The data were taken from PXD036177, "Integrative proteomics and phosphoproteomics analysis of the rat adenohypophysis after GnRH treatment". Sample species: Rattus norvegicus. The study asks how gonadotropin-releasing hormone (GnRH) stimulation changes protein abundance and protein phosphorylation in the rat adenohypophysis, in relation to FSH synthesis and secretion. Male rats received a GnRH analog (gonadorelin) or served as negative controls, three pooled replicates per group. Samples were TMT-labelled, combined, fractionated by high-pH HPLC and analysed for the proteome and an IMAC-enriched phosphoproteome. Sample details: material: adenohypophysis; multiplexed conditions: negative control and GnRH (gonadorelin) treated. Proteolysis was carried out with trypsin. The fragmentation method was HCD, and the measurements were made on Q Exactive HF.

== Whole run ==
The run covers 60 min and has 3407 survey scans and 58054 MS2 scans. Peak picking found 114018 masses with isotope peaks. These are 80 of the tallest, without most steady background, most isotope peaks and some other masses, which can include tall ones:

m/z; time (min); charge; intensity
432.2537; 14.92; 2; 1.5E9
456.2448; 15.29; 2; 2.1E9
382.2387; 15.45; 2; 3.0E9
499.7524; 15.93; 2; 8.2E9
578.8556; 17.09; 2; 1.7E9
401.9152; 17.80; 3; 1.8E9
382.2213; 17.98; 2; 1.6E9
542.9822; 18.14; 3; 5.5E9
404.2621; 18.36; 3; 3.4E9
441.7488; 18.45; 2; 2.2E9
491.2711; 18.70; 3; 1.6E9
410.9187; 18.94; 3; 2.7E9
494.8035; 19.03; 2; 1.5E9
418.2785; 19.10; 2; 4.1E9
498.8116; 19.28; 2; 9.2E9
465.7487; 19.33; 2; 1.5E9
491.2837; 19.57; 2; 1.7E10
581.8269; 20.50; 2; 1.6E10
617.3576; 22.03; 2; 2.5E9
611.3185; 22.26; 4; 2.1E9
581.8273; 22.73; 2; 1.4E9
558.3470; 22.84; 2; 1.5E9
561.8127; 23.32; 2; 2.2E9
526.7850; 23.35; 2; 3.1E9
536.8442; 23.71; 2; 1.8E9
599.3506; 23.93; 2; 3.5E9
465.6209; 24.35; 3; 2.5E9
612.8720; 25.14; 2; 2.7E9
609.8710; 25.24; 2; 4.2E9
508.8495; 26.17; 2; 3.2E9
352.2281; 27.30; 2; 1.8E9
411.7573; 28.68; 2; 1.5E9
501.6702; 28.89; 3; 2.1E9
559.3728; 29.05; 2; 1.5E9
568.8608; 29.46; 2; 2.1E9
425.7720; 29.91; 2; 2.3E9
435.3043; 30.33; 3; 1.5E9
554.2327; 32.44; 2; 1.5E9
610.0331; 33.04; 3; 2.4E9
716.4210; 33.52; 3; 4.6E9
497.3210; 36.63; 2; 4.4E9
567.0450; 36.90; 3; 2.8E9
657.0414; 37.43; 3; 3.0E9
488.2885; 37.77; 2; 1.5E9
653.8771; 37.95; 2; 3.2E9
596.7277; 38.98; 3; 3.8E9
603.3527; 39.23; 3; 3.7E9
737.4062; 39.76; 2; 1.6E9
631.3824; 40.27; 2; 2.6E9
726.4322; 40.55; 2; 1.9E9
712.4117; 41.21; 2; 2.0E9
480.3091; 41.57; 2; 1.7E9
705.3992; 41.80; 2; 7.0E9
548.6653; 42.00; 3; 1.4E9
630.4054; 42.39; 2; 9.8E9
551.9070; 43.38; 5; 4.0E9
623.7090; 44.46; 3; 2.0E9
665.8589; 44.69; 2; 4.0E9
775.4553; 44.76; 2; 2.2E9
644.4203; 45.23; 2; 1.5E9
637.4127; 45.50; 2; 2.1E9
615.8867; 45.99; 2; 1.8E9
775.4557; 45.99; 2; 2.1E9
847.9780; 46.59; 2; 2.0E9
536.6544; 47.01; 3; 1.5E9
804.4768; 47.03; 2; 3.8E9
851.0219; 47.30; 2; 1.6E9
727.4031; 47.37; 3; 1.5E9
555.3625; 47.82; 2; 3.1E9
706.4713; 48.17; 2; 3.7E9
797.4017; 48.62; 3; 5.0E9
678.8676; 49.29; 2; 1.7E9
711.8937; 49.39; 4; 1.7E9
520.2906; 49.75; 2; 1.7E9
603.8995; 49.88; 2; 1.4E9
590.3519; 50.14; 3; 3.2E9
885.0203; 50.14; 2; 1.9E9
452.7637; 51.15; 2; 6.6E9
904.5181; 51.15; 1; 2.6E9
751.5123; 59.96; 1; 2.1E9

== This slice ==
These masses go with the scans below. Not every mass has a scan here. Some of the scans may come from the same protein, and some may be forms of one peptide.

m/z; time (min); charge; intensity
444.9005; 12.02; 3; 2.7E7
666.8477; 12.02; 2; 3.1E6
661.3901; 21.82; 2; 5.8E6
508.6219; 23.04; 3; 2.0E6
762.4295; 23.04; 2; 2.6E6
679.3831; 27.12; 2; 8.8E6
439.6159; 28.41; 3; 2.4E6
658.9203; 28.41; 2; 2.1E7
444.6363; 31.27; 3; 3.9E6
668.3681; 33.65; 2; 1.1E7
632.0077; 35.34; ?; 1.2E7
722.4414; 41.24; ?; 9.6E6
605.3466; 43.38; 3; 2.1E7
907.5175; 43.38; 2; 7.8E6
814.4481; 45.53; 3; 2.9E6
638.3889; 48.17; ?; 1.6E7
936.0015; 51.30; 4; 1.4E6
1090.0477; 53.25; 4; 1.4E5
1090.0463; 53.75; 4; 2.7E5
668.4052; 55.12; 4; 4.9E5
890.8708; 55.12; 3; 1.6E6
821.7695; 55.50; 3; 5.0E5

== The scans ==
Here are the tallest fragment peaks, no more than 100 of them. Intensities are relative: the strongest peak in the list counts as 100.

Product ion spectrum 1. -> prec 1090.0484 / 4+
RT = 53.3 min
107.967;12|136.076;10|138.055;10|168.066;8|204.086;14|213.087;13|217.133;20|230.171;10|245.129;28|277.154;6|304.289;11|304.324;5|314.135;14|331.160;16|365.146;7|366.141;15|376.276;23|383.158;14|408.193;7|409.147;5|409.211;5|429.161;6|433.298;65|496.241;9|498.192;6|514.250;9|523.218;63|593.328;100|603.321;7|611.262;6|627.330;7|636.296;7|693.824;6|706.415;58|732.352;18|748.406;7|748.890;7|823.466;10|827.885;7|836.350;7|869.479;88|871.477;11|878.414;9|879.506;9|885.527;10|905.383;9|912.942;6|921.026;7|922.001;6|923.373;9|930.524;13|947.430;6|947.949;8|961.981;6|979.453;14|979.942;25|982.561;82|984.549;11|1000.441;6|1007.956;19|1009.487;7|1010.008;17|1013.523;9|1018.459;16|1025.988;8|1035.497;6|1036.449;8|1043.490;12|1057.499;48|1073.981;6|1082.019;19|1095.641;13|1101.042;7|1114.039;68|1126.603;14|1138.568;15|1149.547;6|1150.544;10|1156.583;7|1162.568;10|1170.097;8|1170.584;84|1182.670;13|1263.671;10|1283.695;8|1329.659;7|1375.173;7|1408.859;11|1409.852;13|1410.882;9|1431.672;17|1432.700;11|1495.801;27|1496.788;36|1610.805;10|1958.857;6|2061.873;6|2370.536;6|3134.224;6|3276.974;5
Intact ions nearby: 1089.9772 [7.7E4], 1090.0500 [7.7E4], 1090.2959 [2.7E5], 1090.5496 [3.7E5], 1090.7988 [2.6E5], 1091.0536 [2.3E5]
Interpretation: [TMT6plex]-NMQEPIALHEM[Oxidation]DTSN[Deamidated]GVLLPFYDPDTSIIYLC[Carbamidomethyl]GK[TMT6plex], 0.95
Source protein: Coronin (Coro1c, A6J220)
Marked peaks: 376.28 = y1, 433.30 = y2, 593.33 = y3, 706.42 = y4, 869.48 = y5, 982.56 = y6, 1095.64 = y7, 1182.67 = y8, 1495.80 = y11, 748.41 = y11^2, 1610.81 = y12, 603.32 = b3, 732.35 = b4, 1013.52 = b7, 1126.60 = b8, 1263.67 = b9, 827.89 = b12^2, 878.41 = b13^2, 979.45 = b15^2, 1007.96 = b16^2, 1057.50 = b17^2, 1114.04 = b18^2, 1170.58 = b19^2, 1431.67 = b23^2, 912.94 = b14-H2O^2, 213.09 = int(DP), 217.13 = int(PF-CO), 245.13 = int(PF), 277.15 = int(IY), 314.14 = int(PDT), 408.19 = int(PFY), 429.16 = int(DPDT), 514.25 = int(PDTSI), 523.22 = int(PFYD), 627.33 = int(PDTSII), 136.08 = imm(Y), 230.17 = whole tag

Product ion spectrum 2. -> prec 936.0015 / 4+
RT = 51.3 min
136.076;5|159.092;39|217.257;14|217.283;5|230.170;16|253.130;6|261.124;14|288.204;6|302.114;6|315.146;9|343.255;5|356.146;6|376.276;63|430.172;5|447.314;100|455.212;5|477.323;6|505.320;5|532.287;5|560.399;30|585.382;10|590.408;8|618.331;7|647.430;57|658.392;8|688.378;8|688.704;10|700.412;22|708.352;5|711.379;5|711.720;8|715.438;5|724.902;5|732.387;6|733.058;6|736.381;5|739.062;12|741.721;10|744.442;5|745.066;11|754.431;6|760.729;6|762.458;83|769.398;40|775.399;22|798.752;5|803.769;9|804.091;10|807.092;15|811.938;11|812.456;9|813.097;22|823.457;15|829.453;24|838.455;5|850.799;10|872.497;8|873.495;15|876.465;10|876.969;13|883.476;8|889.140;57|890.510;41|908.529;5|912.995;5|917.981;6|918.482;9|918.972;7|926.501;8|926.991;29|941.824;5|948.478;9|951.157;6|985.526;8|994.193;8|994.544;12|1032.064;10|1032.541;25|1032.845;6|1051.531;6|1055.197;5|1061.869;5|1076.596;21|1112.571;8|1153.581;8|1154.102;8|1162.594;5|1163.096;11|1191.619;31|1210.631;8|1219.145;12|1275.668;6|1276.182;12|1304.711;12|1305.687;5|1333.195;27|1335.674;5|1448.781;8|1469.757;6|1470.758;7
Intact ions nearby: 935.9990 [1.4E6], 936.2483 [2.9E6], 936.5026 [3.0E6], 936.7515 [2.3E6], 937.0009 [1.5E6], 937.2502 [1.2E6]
Interpretation: [TMT6plex]-ILEDEPHSK[TMT6plex]DETPLC[Carbamidomethyl]TLLDWQDSLAK[TMT6plex], 0.99
Source protein: AT-rich interaction domain 1A (Arid1a, D4A3E3)
Marked peaks: 376.28 = y1, 447.31 = y2, 560.40 = y3, 647.43 = y4, 762.46 = y5, 890.51 = y6, 1076.60 = y7, 1191.62 = y8, 1304.71 = y9, 343.26 = b1, 585.38 = b3, 700.41 = b4, 829.45 = b5, 926.50 = b6, 532.29 = b7^2, 754.43 = b9^2, 811.94 = b10^2, 876.47 = b11^2, 926.99 = b12^2, 618.33 = b12^3, 1032.06 = b14^2, 688.38 = b14^3, 741.72 = b15^3, 1162.59 = b16^2, 775.40 = b16^3, 1219.15 = b17^2, 813.10 = b17^3, 1275.67 = b18^2, 850.80 = b18^3, 1333.20 = b19^2, 889.14 = b19^3, 951.16 = b20^3, 744.44 = y5-H2O, 872.50 = y6-H2O, 873.50 = y6-NH3, 1051.53 = y16-NH3^2, 917.98 = b12-H2O^2, 918.48 = b12-NH3^2, 1153.58 = b16-H2O^2, 1210.63 = b17-NH3^2, 302.11 = int(DW), 315.15 = int(WQ), 430.17 = int(DWQ), 159.09 = imm(W), 230.17 = whole tag, 876.97 = b11^2+i, 1163.10 = b16^2+i

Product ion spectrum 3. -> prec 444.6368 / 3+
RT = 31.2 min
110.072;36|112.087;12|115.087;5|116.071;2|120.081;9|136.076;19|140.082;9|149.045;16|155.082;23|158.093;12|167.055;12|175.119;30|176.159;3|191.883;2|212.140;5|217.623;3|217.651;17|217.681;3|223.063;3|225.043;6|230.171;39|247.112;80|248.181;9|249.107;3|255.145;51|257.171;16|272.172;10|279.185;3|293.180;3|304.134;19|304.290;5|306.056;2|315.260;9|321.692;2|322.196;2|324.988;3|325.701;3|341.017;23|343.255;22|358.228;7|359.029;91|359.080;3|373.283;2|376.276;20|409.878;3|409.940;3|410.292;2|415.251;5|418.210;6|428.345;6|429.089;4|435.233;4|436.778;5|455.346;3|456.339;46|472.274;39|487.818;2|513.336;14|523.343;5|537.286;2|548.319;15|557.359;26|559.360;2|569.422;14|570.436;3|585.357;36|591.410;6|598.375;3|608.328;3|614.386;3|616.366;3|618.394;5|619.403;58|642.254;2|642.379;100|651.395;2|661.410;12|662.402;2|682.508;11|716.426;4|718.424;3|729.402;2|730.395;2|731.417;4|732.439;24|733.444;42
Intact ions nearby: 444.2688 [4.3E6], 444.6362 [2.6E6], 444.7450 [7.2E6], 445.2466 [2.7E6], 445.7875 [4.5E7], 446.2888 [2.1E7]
Interpretation: [TMT6plex]-LILLHHK[TMT6plex], 0.99
Source protein: AT-rich interaction domain 1A (Arid1a, D4A3E3)
Marked peaks: 376.28 = y1, 513.34 = y2, 257.17 = y2^2, 325.70 = y3^2, 343.26 = b1, 456.34 = b2, 569.42 = b3, 682.51 = b4, 315.26 = a1, 428.35 = a2, 110.07 = imm(H), 230.17 = whole tag

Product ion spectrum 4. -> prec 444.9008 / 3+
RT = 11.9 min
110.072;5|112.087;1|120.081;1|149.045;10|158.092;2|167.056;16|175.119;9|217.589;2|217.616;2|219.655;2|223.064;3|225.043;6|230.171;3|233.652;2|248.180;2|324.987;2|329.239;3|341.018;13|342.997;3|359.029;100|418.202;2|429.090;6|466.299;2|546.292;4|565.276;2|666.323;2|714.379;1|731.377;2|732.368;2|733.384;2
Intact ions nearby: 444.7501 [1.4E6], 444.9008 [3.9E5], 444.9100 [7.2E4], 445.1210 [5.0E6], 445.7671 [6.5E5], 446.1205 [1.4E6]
Interpretation: [TMT6plex]-VHSNTFQDR, 0.90
Source protein: Elongin-A (Eloa, Q63187)
Marked peaks: 175.12 = y1, 418.20 = y3, 565.28 = y4, 666.32 = y5, 329.24 = b1, 466.30 = b2, 233.65 = b2^2, 158.09 = y1-NH3, 110.07 = imm(H), 112.09 = imm(R-NH3), 120.08 = imm(F), 230.17 = whole tag

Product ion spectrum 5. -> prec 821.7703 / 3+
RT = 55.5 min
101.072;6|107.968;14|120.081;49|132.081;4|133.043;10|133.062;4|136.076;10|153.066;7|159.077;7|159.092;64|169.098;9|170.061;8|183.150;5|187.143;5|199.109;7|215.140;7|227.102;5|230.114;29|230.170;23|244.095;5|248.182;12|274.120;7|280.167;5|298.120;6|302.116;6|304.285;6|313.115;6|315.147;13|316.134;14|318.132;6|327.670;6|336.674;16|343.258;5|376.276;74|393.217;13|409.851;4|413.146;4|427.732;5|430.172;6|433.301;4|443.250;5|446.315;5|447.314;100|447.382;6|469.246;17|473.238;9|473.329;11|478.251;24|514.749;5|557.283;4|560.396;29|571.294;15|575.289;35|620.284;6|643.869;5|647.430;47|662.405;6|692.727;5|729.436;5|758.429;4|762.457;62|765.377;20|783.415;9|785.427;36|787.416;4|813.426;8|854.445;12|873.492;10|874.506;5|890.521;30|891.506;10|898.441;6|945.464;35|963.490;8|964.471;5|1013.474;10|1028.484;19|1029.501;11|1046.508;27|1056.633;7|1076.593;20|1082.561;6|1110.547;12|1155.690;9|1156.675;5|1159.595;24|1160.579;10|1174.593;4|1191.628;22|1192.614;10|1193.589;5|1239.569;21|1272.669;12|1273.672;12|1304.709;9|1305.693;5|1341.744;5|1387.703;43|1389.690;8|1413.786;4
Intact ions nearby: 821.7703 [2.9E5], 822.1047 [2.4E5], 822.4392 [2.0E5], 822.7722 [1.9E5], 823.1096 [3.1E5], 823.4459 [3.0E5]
Against scan 2, the neutral mass is about 1277.69 Da lighter. Shared peaks include scan 2's y2, y3, y4, y5, y6, y7, y8 and y9.
Interpretation: [TMT6plex]-DETPLC[Carbamidomethyl]TLLDWQDSLAK[TMT6plex], 0.99
Source protein: AT-rich interaction domain 1A (Arid1a, D4A3E3)
Marked peaks: 376.28 = y1, 447.31 = y2, 560.40 = y3, 647.43 = y4, 762.46 = y5, 890.52 = y6, 1076.59 = y7, 1191.63 = y8, 1304.71 = y9, 575.29 = b3, 785.43 = b5, 945.46 = b6, 1046.51 = b7, 1159.60 = b8, 1272.67 = b9, 1387.70 = b10, 873.49 = y6-NH3, 1174.59 = y8-NH3, 557.28 = b3-H2O, 1028.48 = b7-H2O, 187.14 = int(TL-CO), 199.11 = int(TP), 215.14 = int(TL), 244.10 = int(QD), 274.12 = int(DW-CO), 302.12 = int(DW), 315.15 = int(WQ), 430.17 = int(DWQ), 443.25 = int(TLLD), 101.07 = imm(Q), 133.04 = imm(C(cam)), 159.09 = imm(W), 230.17 = whole tag, 1273.67 = b9+i

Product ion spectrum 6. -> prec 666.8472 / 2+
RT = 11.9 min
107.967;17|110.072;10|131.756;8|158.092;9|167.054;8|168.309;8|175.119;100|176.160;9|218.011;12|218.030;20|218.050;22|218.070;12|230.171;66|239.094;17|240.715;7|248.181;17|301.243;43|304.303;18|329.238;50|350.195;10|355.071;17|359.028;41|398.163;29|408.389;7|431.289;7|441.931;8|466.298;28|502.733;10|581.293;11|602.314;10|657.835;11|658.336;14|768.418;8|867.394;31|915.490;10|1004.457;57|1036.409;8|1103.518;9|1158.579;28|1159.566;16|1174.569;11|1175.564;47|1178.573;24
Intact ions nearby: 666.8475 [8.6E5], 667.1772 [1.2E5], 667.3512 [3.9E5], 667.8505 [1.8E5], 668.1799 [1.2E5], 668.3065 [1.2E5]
The same neutral mass as scan 4, in a different charge state and at about the same time. The peaks in common include that scan's b1, b2 and y1.
Interpretation: [TMT6plex]-VHSNTFQDR, 0.95
Source protein: Elongin-A (Eloa, Q63187)
Marked peaks: 175.12 = y1, 867.39 = y7, 1004.46 = y8, 502.73 = y8^2, 329.24 = b1, 466.30 = b2, 768.42 = b5, 915.49 = b6, 1158.58 = b8, 158.09 = y1-NH3, 301.24 = a1, 657.84 = precursor-H2O^2, 658.34 = precursor-NH3^2, 110.07 = imm(H), 230.17 = whole tag

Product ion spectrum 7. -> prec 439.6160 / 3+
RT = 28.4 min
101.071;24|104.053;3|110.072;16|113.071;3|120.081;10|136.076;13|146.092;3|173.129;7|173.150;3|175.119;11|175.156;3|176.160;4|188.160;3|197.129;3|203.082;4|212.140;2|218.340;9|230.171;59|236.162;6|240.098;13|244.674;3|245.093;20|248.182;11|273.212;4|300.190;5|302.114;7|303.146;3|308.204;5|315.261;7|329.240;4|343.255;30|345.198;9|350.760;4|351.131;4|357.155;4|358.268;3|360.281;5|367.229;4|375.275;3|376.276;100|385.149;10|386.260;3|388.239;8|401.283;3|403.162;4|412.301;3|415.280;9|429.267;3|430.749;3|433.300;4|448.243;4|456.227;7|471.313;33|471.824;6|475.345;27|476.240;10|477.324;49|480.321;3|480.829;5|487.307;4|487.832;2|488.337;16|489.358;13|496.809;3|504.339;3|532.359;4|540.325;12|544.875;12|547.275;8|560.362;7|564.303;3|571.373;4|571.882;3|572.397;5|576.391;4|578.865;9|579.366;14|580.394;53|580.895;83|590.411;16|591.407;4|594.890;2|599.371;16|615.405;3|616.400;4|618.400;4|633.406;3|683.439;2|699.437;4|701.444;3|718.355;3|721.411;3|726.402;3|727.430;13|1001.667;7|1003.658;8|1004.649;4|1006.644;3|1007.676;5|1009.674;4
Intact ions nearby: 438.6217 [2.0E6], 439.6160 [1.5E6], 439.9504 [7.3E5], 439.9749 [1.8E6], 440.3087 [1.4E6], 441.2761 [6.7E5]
Interpretation: [TMT6plex]-IQQQLTK[TMT6plex], 0.98
Source protein: Sphingosine-1-phosphate lyase 1 (Sgpl1, Q8CHN6)
Marked peaks: 376.28 = y1, 477.32 = y2, 590.41 = y3, 343.26 = b1, 471.31 = b2, 599.37 = b3, 727.43 = b4, 358.27 = y1-H2O, 572.40 = y3-H2O, 701.44 = y4-NH3, 315.26 = a1, 571.37 = a3, 699.44 = a4, 101.07 = imm(Q), 230.17 = whole tag

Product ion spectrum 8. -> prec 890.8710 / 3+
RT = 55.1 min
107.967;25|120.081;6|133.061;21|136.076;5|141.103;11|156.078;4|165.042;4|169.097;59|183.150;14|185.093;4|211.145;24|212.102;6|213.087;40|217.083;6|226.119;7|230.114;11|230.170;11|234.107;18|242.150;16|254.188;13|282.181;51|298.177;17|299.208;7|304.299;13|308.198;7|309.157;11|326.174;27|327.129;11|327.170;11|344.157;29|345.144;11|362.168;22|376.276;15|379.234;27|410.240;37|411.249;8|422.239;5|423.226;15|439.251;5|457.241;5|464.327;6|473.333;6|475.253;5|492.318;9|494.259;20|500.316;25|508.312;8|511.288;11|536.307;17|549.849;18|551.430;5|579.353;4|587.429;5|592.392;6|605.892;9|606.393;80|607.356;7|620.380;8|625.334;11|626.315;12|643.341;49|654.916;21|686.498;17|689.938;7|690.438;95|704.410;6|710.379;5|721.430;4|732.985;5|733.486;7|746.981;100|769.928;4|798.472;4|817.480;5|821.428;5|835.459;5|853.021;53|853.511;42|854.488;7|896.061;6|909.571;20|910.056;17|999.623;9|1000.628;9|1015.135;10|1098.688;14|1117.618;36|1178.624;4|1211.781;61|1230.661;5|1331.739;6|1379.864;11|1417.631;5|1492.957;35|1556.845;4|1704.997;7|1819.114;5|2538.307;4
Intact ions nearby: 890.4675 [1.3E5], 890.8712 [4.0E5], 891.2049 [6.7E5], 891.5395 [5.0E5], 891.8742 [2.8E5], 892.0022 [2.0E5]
Interpretation: [TMT6plex]-K[TMT6plex]VPTDVLPALPDIPLPAIQTN, 0.99
Source protein: Elongin-A (Eloa, Q63187)
Marked peaks: 133.06 = y1, 234.11 = y2, 362.17 = y3, 475.25 = y4, 643.34 = y6, 587.43 = b1, 686.50 = b2, 999.62 = b5, 500.32 = b5^2, 1098.69 = b6, 549.85 = b6^2, 1211.78 = b7, 606.39 = b7^2, 654.92 = b8^2, 1379.86 = b9, 690.44 = b9^2, 1492.96 = b10, 746.98 = b10^2, 853.02 = b12^2, 909.57 = b13^2, 217.08 = y2-NH3, 344.16 = y3-H2O, 345.14 = y3-NH3, 457.24 = y4-H2O, 625.33 = y6-H2O, 626.32 = y6-NH3, 835.46 = y8-H2O, 141.10 = int(PA-CO), 169.10 = int(PA), 183.15 = int(LP-CO), 185.09 = int(PD-CO), 211.15 = int(LP), 212.10 = int(QT-H2O), 213.09 = int(PD), 230.11 = int(QT), 242.15 = int(IQ), 282.18 = int(LPA), 298.18 = int(VPT), 308.20 = int(PLP), 326.17 = int(LPD), 379.23 = int(PALP), 410.24 = int(PAIQ), 423.23 = int(PDIP), 492.32 = int(PLPAI), 494.26 = int(PALPD), 511.29 = int(PAIQT), 536.31 = int(PDIPL), 620.38 = int(PLPAIQ), 230.17 = whole tag, 1000.63 = b5+i

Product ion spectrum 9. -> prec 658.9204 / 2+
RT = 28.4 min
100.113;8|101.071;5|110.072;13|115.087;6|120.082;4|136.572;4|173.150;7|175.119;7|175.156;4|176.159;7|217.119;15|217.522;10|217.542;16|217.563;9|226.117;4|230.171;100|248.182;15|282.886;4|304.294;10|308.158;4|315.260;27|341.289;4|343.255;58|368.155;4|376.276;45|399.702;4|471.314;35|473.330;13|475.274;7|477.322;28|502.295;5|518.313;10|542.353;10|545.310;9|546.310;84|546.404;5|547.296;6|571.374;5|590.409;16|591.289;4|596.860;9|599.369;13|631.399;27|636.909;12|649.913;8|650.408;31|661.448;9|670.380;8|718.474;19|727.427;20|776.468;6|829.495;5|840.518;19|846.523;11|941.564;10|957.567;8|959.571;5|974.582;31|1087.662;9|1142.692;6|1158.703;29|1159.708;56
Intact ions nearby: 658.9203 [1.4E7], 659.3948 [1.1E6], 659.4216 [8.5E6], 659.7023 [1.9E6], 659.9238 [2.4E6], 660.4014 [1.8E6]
The same neutral mass as scan 7, in a different charge state and at about the same time. Shared peaks include that scan's b1, b2, b3, b4, y1, y2 and y3.
Interpretation: [TMT6plex]-IQQQLTK[TMT6plex], 0.99
Source protein: Sphingosine-1-phosphate lyase 1 (Sgpl1, Q8CHN6)
Marked peaks: 376.28 = y1, 477.32 = y2, 590.41 = y3, 718.47 = y4, 846.52 = y5, 974.58 = y6, 343.26 = b1, 471.31 = b2, 599.37 = b3, 727.43 = b4, 840.52 = b5, 941.56 = b6, 829.50 = y5-NH3, 957.57 = y6-NH3, 315.26 = a1, 571.37 = a3, 649.91 = precursor-H2O^2, 650.41 = precursor-NH3^2, 101.07 = imm(Q), 230.17 = whole tag

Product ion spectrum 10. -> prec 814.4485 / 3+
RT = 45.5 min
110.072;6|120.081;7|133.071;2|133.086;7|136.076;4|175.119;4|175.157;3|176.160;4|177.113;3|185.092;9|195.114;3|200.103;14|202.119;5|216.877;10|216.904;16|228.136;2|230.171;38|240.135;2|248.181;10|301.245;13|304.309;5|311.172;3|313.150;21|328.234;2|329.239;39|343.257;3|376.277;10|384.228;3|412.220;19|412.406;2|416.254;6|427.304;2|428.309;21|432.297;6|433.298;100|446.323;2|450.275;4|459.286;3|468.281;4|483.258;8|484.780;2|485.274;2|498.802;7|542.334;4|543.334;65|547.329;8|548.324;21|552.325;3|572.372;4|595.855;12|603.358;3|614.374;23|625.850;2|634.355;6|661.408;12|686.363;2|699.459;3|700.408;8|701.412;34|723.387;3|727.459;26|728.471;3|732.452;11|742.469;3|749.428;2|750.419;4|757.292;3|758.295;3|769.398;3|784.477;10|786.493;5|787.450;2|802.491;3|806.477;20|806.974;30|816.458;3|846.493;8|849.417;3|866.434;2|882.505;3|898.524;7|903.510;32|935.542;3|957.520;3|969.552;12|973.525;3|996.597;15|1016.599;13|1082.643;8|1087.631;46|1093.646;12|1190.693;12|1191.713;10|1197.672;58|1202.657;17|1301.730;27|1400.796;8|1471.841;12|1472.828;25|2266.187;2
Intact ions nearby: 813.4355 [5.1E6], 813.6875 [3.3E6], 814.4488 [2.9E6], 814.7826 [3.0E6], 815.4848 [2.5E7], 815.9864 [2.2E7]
Interpretation: [Acetyl]-AAQVAPAAASSLGNPPPPPSELK[TMT6plex], 0.90
Source protein: AT-rich interaction domain 1A (Arid1a, D4A3E3)
Marked peaks: 376.28 = y1, 802.49 = y5, 450.28 = y6^2, 996.60 = y7, 498.80 = y7^2, 1093.65 = y8, 547.33 = y8^2, 1190.69 = y9, 595.86 = y9^2, 185.09 = b2, 313.15 = b3, 412.22 = b4, 483.26 = b5, 784.48 = y5-H2O, 384.23 = a4, 230.17 = whole tag

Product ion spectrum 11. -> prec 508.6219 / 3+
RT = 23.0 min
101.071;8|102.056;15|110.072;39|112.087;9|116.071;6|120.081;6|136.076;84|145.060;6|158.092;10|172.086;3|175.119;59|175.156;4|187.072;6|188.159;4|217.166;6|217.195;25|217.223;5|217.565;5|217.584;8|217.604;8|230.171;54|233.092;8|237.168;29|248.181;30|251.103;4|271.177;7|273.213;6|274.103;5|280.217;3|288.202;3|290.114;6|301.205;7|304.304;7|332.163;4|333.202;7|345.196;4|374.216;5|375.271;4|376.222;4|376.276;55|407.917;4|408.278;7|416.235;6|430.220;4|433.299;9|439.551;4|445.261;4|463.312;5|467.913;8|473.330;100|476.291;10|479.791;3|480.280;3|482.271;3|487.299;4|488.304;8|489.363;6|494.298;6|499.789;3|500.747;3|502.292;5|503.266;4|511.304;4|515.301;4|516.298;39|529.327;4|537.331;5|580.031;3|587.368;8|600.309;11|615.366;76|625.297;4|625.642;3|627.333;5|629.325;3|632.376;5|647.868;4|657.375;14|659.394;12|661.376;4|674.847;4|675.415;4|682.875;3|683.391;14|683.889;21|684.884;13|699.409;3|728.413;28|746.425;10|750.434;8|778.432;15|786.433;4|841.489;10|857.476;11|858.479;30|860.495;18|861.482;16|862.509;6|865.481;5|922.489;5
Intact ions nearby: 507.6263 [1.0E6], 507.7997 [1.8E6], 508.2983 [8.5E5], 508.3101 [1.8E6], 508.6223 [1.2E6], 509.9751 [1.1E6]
Interpretation: [TMT6plex]-ASGAVYSGEPK[TMT6plex], 0.99
Source protein: Sphingosine-1-phosphate lyase 1 (Sgpl1, Q8CHN6)
Marked peaks: 376.28 = y1, 473.33 = y2, 237.17 = y2^2, 659.39 = y4, 746.43 = y5, 301.21 = b1, 445.26 = b3, 516.30 = b4, 615.37 = b5, 778.43 = b6, 922.49 = b8, 728.41 = y5-H2O, 273.21 = a1, 488.30 = a4, 587.37 = a5, 750.43 = a6, 274.10 = int(SGE), 102.06 = imm(E), 136.08 = imm(Y), 230.17 = whole tag

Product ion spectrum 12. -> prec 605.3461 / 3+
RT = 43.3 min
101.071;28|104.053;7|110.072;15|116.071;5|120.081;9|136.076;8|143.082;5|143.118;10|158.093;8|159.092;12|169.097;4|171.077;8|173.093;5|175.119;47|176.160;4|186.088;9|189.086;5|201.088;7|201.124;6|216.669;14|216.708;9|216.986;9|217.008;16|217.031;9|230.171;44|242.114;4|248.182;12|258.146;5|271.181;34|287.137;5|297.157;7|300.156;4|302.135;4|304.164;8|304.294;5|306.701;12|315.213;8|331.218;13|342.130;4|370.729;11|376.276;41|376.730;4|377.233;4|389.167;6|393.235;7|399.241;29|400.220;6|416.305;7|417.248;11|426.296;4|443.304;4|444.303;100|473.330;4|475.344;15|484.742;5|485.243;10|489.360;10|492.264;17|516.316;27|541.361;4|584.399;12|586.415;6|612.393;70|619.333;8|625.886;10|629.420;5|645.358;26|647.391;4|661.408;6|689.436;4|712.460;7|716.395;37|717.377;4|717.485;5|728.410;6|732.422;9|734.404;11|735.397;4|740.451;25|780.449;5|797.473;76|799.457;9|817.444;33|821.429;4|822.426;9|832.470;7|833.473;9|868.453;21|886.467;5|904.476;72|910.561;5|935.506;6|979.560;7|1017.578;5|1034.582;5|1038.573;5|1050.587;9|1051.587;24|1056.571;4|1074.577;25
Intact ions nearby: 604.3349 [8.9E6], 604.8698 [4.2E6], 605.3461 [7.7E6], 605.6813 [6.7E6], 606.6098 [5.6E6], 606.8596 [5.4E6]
Interpretation: [TMT6plex]-TLPAQGLSTAEVLER, 0.99
Source protein: Sphingosine-1-phosphate lyase 1 (Sgpl1, Q8CHN6)
Marked peaks: 175.12 = y1, 304.16 = y2, 417.25 = y3, 516.32 = y4, 645.36 = y5, 716.40 = y6, 817.44 = y7, 904.48 = y8, 1074.58 = y10, 331.22 = b1, 444.30 = b2, 541.36 = b3, 612.39 = b4, 740.45 = b5, 797.47 = b6, 910.56 = b7, 158.09 = y1-NH3, 287.14 = y2-NH3, 400.22 = y3-NH3, 886.47 = y8-H2O, 1056.57 = y10-H2O, 426.30 = b2-H2O, 780.45 = b6-NH3, 416.31 = a2, 584.40 = a4, 712.46 = a5, 169.10 = int(PA), 171.08 = int(ST-H2O), 173.09 = int(TA), 186.09 = int(QG), 189.09 = int(ST), 201.09 = int(AE), 201.12 = int(LS), 258.15 = int(GLS), 297.16 = int(PAQ), 300.16 = int(AEV), 302.14 = int(TAE), 389.17 = int(STAE), 101.07 = imm(Q), 230.17 = whole tag

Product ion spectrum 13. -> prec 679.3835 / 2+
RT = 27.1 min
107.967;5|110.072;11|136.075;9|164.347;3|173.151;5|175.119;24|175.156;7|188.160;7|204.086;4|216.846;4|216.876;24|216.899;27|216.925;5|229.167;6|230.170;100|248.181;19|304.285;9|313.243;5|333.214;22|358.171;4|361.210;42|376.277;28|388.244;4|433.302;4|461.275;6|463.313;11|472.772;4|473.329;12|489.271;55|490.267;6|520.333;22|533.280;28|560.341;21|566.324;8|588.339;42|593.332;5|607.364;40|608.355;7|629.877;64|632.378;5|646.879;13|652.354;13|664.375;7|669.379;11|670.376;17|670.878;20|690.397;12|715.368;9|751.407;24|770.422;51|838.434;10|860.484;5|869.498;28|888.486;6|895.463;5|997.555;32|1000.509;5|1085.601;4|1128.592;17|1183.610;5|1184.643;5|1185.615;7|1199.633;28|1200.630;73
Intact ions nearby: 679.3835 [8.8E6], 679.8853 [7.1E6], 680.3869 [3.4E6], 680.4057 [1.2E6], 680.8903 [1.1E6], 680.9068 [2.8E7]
Interpretation: [TMT6plex]-MQVYSGSK[TMT6plex], 0.99
Source protein: Elongin-A (Eloa, Q63187)
Marked peaks: 376.28 = y1, 463.31 = y2, 520.33 = y3, 607.36 = y4, 770.42 = y5, 869.50 = y6, 997.56 = y7, 361.21 = b1, 489.27 = b2, 588.34 = b3, 751.41 = b4, 838.43 = b5, 895.46 = b6, 333.21 = a1, 461.28 = a2, 560.34 = a3, 670.38 = precursor-H2O^2, 670.88 = precursor-NH3^2, 136.08 = imm(Y), 230.17 = whole tag

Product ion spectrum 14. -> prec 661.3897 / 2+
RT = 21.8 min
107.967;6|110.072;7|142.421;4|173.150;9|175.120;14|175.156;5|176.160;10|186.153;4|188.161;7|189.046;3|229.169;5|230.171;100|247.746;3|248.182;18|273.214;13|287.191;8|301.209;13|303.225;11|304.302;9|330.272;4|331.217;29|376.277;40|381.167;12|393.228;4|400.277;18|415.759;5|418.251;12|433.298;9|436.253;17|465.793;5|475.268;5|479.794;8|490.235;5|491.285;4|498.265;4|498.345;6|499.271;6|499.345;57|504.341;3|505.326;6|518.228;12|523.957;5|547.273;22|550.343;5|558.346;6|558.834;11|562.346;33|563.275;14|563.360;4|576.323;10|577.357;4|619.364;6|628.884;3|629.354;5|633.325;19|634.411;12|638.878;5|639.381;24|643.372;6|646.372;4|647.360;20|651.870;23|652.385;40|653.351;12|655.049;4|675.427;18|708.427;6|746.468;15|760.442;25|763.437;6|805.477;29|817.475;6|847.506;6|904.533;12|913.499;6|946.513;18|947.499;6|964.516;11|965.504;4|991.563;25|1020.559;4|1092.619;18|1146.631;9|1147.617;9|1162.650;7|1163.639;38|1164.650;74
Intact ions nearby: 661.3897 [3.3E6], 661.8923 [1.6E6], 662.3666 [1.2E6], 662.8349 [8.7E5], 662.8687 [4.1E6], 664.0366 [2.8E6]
Interpretation: [TMT6plex]-TSGTALGEK[TMT6plex], 0.99
Source protein: Elongin-A (Eloa, Q63187)
Marked peaks: 376.28 = y1, 505.33 = y2, 562.35 = y3, 675.43 = y4, 746.47 = y5, 847.51 = y6, 904.53 = y7, 991.56 = y8, 331.22 = b1, 418.25 = b2, 475.27 = b3, 576.32 = b4, 647.36 = b5, 760.44 = b6, 817.48 = b7, 946.51 = b8, 629.35 = b5-H2O, 303.23 = a1, 619.36 = a5, 652.39 = precursor-H2O^2, 230.17 = whole tag

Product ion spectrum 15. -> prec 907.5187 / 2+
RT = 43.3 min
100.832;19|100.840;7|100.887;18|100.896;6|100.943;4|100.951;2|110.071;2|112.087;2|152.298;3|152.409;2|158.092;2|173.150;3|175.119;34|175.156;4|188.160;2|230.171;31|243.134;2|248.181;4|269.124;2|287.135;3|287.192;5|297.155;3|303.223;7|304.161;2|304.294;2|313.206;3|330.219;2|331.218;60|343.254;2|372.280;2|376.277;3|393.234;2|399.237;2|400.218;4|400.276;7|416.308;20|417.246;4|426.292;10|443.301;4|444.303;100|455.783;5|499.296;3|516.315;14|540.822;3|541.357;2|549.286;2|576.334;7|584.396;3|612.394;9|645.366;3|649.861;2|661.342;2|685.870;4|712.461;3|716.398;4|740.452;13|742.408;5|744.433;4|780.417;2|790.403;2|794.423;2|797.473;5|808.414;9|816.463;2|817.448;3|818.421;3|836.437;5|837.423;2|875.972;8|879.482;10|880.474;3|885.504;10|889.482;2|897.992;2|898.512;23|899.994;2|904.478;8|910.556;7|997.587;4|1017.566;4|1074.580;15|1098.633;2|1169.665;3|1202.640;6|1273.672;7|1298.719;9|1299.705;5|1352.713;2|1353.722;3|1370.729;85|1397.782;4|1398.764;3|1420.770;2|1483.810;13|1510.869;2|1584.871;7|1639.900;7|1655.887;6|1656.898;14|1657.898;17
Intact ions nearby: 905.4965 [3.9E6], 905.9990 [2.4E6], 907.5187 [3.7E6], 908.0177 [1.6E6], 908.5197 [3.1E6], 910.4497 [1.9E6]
The same neutral mass as scan 12, at another charge and at about the same time. Shared peaks include scan 12's y2, y3, y4, y5, y6, y7, y8 and y10.
Interpretation: [TMT6plex]-TLPAQGLSTAEVLER, 0.99
Source protein: Sphingosine-1-phosphate lyase 1 (Sgpl1, Q8CHN6)
Marked peaks: 175.12 = y1, 304.16 = y2, 417.25 = y3, 516.32 = y4, 645.37 = y5, 716.40 = y6, 817.45 = y7, 904.48 = y8, 1017.57 = y9, 1074.58 = y10, 1202.64 = y11, 1273.67 = y12, 1370.73 = y13, 685.87 = y13^2, 1483.81 = y14, 742.41 = y14^2, 331.22 = b1, 444.30 = b2, 541.36 = b3, 612.39 = b4, 740.45 = b5, 797.47 = b6, 910.56 = b7, 997.59 = b8, 1098.63 = b9, 1169.67 = b10, 1298.72 = b11, 1397.78 = b12, 1510.87 = b13, 1639.90 = b14, 158.09 = y1-NH3, 287.14 = y2-NH3, 399.24 = y3-H2O, 400.22 = y3-NH3, 499.30 = y4-NH3, 1352.71 = y13-H2O, 1353.72 = y13-NH3, 426.29 = b2-H2O, 303.22 = a1, 416.31 = a2, 584.40 = a4, 712.46 = a5, 898.51 = precursor-H2O^2, 243.13 = int(LE), 297.16 = int(PAQ), 112.09 = imm(R-NH3), 230.17 = whole tag

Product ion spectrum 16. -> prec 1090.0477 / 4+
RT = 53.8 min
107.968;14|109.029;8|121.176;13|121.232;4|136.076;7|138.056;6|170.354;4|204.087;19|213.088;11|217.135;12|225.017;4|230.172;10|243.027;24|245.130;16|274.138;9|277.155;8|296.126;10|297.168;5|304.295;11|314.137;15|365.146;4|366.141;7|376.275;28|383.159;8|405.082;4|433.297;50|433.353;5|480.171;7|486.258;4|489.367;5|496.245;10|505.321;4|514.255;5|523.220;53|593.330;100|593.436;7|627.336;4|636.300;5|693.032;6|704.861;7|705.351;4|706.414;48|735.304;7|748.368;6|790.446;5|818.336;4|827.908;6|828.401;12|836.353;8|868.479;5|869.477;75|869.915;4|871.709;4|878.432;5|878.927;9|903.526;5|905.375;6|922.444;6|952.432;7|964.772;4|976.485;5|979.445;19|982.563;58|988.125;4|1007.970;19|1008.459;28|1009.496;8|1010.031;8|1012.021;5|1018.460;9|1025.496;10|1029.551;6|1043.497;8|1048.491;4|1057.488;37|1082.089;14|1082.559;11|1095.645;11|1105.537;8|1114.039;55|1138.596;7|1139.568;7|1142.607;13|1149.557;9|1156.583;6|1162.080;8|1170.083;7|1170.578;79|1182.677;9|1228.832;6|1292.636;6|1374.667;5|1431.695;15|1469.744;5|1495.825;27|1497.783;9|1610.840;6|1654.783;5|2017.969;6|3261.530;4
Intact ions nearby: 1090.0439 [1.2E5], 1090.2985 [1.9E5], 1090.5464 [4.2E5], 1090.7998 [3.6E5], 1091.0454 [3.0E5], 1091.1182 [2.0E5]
The same precursor as scan 1. A modification may sit on another residue here, which would move the fragments between the two sites. The peaks in common include scan 1's y2, y3, y4, y5, y6, y7, y8 and y11.
Interpretation: [TMT6plex]-NM[Oxidation]QEPIALHEMDTSN[Deamidated]GVLLPFYDPDTSIIYLC[Carbamidomethyl]GK[TMT6plex], 0.85; or [TMT6plex]-NMQEP[Oxidation]IALHEMDTSN[Deamidated]GVLLPFYDPDTSIIYLC[Carbamidomethyl]GK[TMT6plex], 0.10
Positional isomers that this scan does not fully resolve.
Source protein: Coronin (Coro1c, A6J220)
Marked peaks for the first candidate: 376.28 = y1, 433.30 = y2, 593.33 = y3, 297.17 = y3^2, 706.41 = y4, 869.48 = y5, 982.56 = y6, 1095.65 = y7, 1182.68 = y8, 1495.83 = y11, 1610.84 = y12, 1009.50 = y15^2, 1142.61 = b8, 704.86 = b10^2, 1654.78 = b12, 827.91 = b12^2, 878.43 = b13^2, 979.45 = b15^2, 1007.97 = b16^2, 1057.49 = b17^2, 1114.04 = b18^2, 1170.58 = b19^2, 1292.64 = b21^2, 1431.70 = b23^2, 878.93 = y13-NH3^2, 869.92 = b13-NH3^2, 1048.49 = b17-H2O^2, 1105.54 = b18-NH3^2, 1162.08 = b19-NH3^2, 213.09 = int(DP), 217.14 = int(PF-CO), 245.13 = int(PF), 277.16 = int(IY), 296.13 = int(PDT-H2O), 314.14 = int(PDT), 514.26 = int(PDTSI), 523.22 = int(PFYD), 627.34 = int(PDTSII), 735.30 = int(PFYDPD), 136.08 = imm(Y), 230.17 = whole tag

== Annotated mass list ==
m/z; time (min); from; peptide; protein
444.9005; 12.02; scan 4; [TMT6plex]-VHSNTFQDR; Eloa
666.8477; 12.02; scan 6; [TMT6plex]-VHSNTFQDR; Eloa
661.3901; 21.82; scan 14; [TMT6plex]-TSGTALGEK[TMT6plex]; Eloa
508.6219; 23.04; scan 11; [TMT6plex]-ASGAVYSGEPK[TMT6plex]; Sgpl1
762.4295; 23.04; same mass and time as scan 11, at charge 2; [TMT6plex]-ASGAVYSGEPK[TMT6plex]; Sgpl1
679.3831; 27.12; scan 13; [TMT6plex]-MQVYSGSK[TMT6plex]; Eloa
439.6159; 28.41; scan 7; [TMT6plex]-IQQQLTK[TMT6plex]; Sgpl1
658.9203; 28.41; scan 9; [TMT6plex]-IQQQLTK[TMT6plex]; Sgpl1
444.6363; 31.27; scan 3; [TMT6plex]-LILLHHK[TMT6plex]; Arid1a
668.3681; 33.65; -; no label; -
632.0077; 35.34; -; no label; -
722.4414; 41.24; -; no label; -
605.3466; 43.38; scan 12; [TMT6plex]-TLPAQGLSTAEVLER; Sgpl1
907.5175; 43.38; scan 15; [TMT6plex]-TLPAQGLSTAEVLER; Sgpl1
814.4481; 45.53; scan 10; [Acetyl]-AAQVAPAAASSLGNPPPPPSELK[TMT6plex]; Arid1a
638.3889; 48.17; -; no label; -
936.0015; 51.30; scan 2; [TMT6plex]-ILEDEPHSK[TMT6plex]DETPLC[Carbamidomethyl]TLLDWQDSLAK[TMT6plex]; Arid1a
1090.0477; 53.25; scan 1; [TMT6plex]-NMQEPIALHEM[Oxidation]DTSN[Deamidated]GVLLPFYDPDTSIIYLC[Carbamidomethyl]GK[TMT6plex]; Coro1c
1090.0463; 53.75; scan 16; [TMT6plex]-NM[Oxidation]QEPIALHEMDTSN[Deamidated]GVLLPFYDPDTSIIYLC[Carbamidomethyl]GK[TMT6plex] (site uncertain); Coro1c
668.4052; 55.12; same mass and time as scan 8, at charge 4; [TMT6plex]-K[TMT6plex]VPTDVLPALPDIPLPAIQTN; Eloa
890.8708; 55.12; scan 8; [TMT6plex]-K[TMT6plex]VPTDVLPALPDIPLPAIQTN; Eloa
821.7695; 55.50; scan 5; [TMT6plex]-DETPLC[Carbamidomethyl]TLLDWQDSLAK[TMT6plex]; Arid1a

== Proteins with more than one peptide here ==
- Scans 2, 3, 5 and 10: 4 peptides of AT-rich interaction domain 1A (Arid1a, D4A3E3). These scans cover residues 2-24, 1960-1985 and 2020-2026 of its 2291 residues.
- Scans 4, 6, 8, 13 and 14: 4 peptides of Elongin-A (Eloa, Q63187). These scans cover residues 212-220, 422-430, 473-493 and 533-540 of its 773 residues.
- Scans 7, 9, 11, 12 and 15: 3 peptides of Sphingosine-1-phosphate lyase 1 (Sgpl1, Q8CHN6). These scans cover residues 88-94, 115-129 and 145-155 of its 568 residues.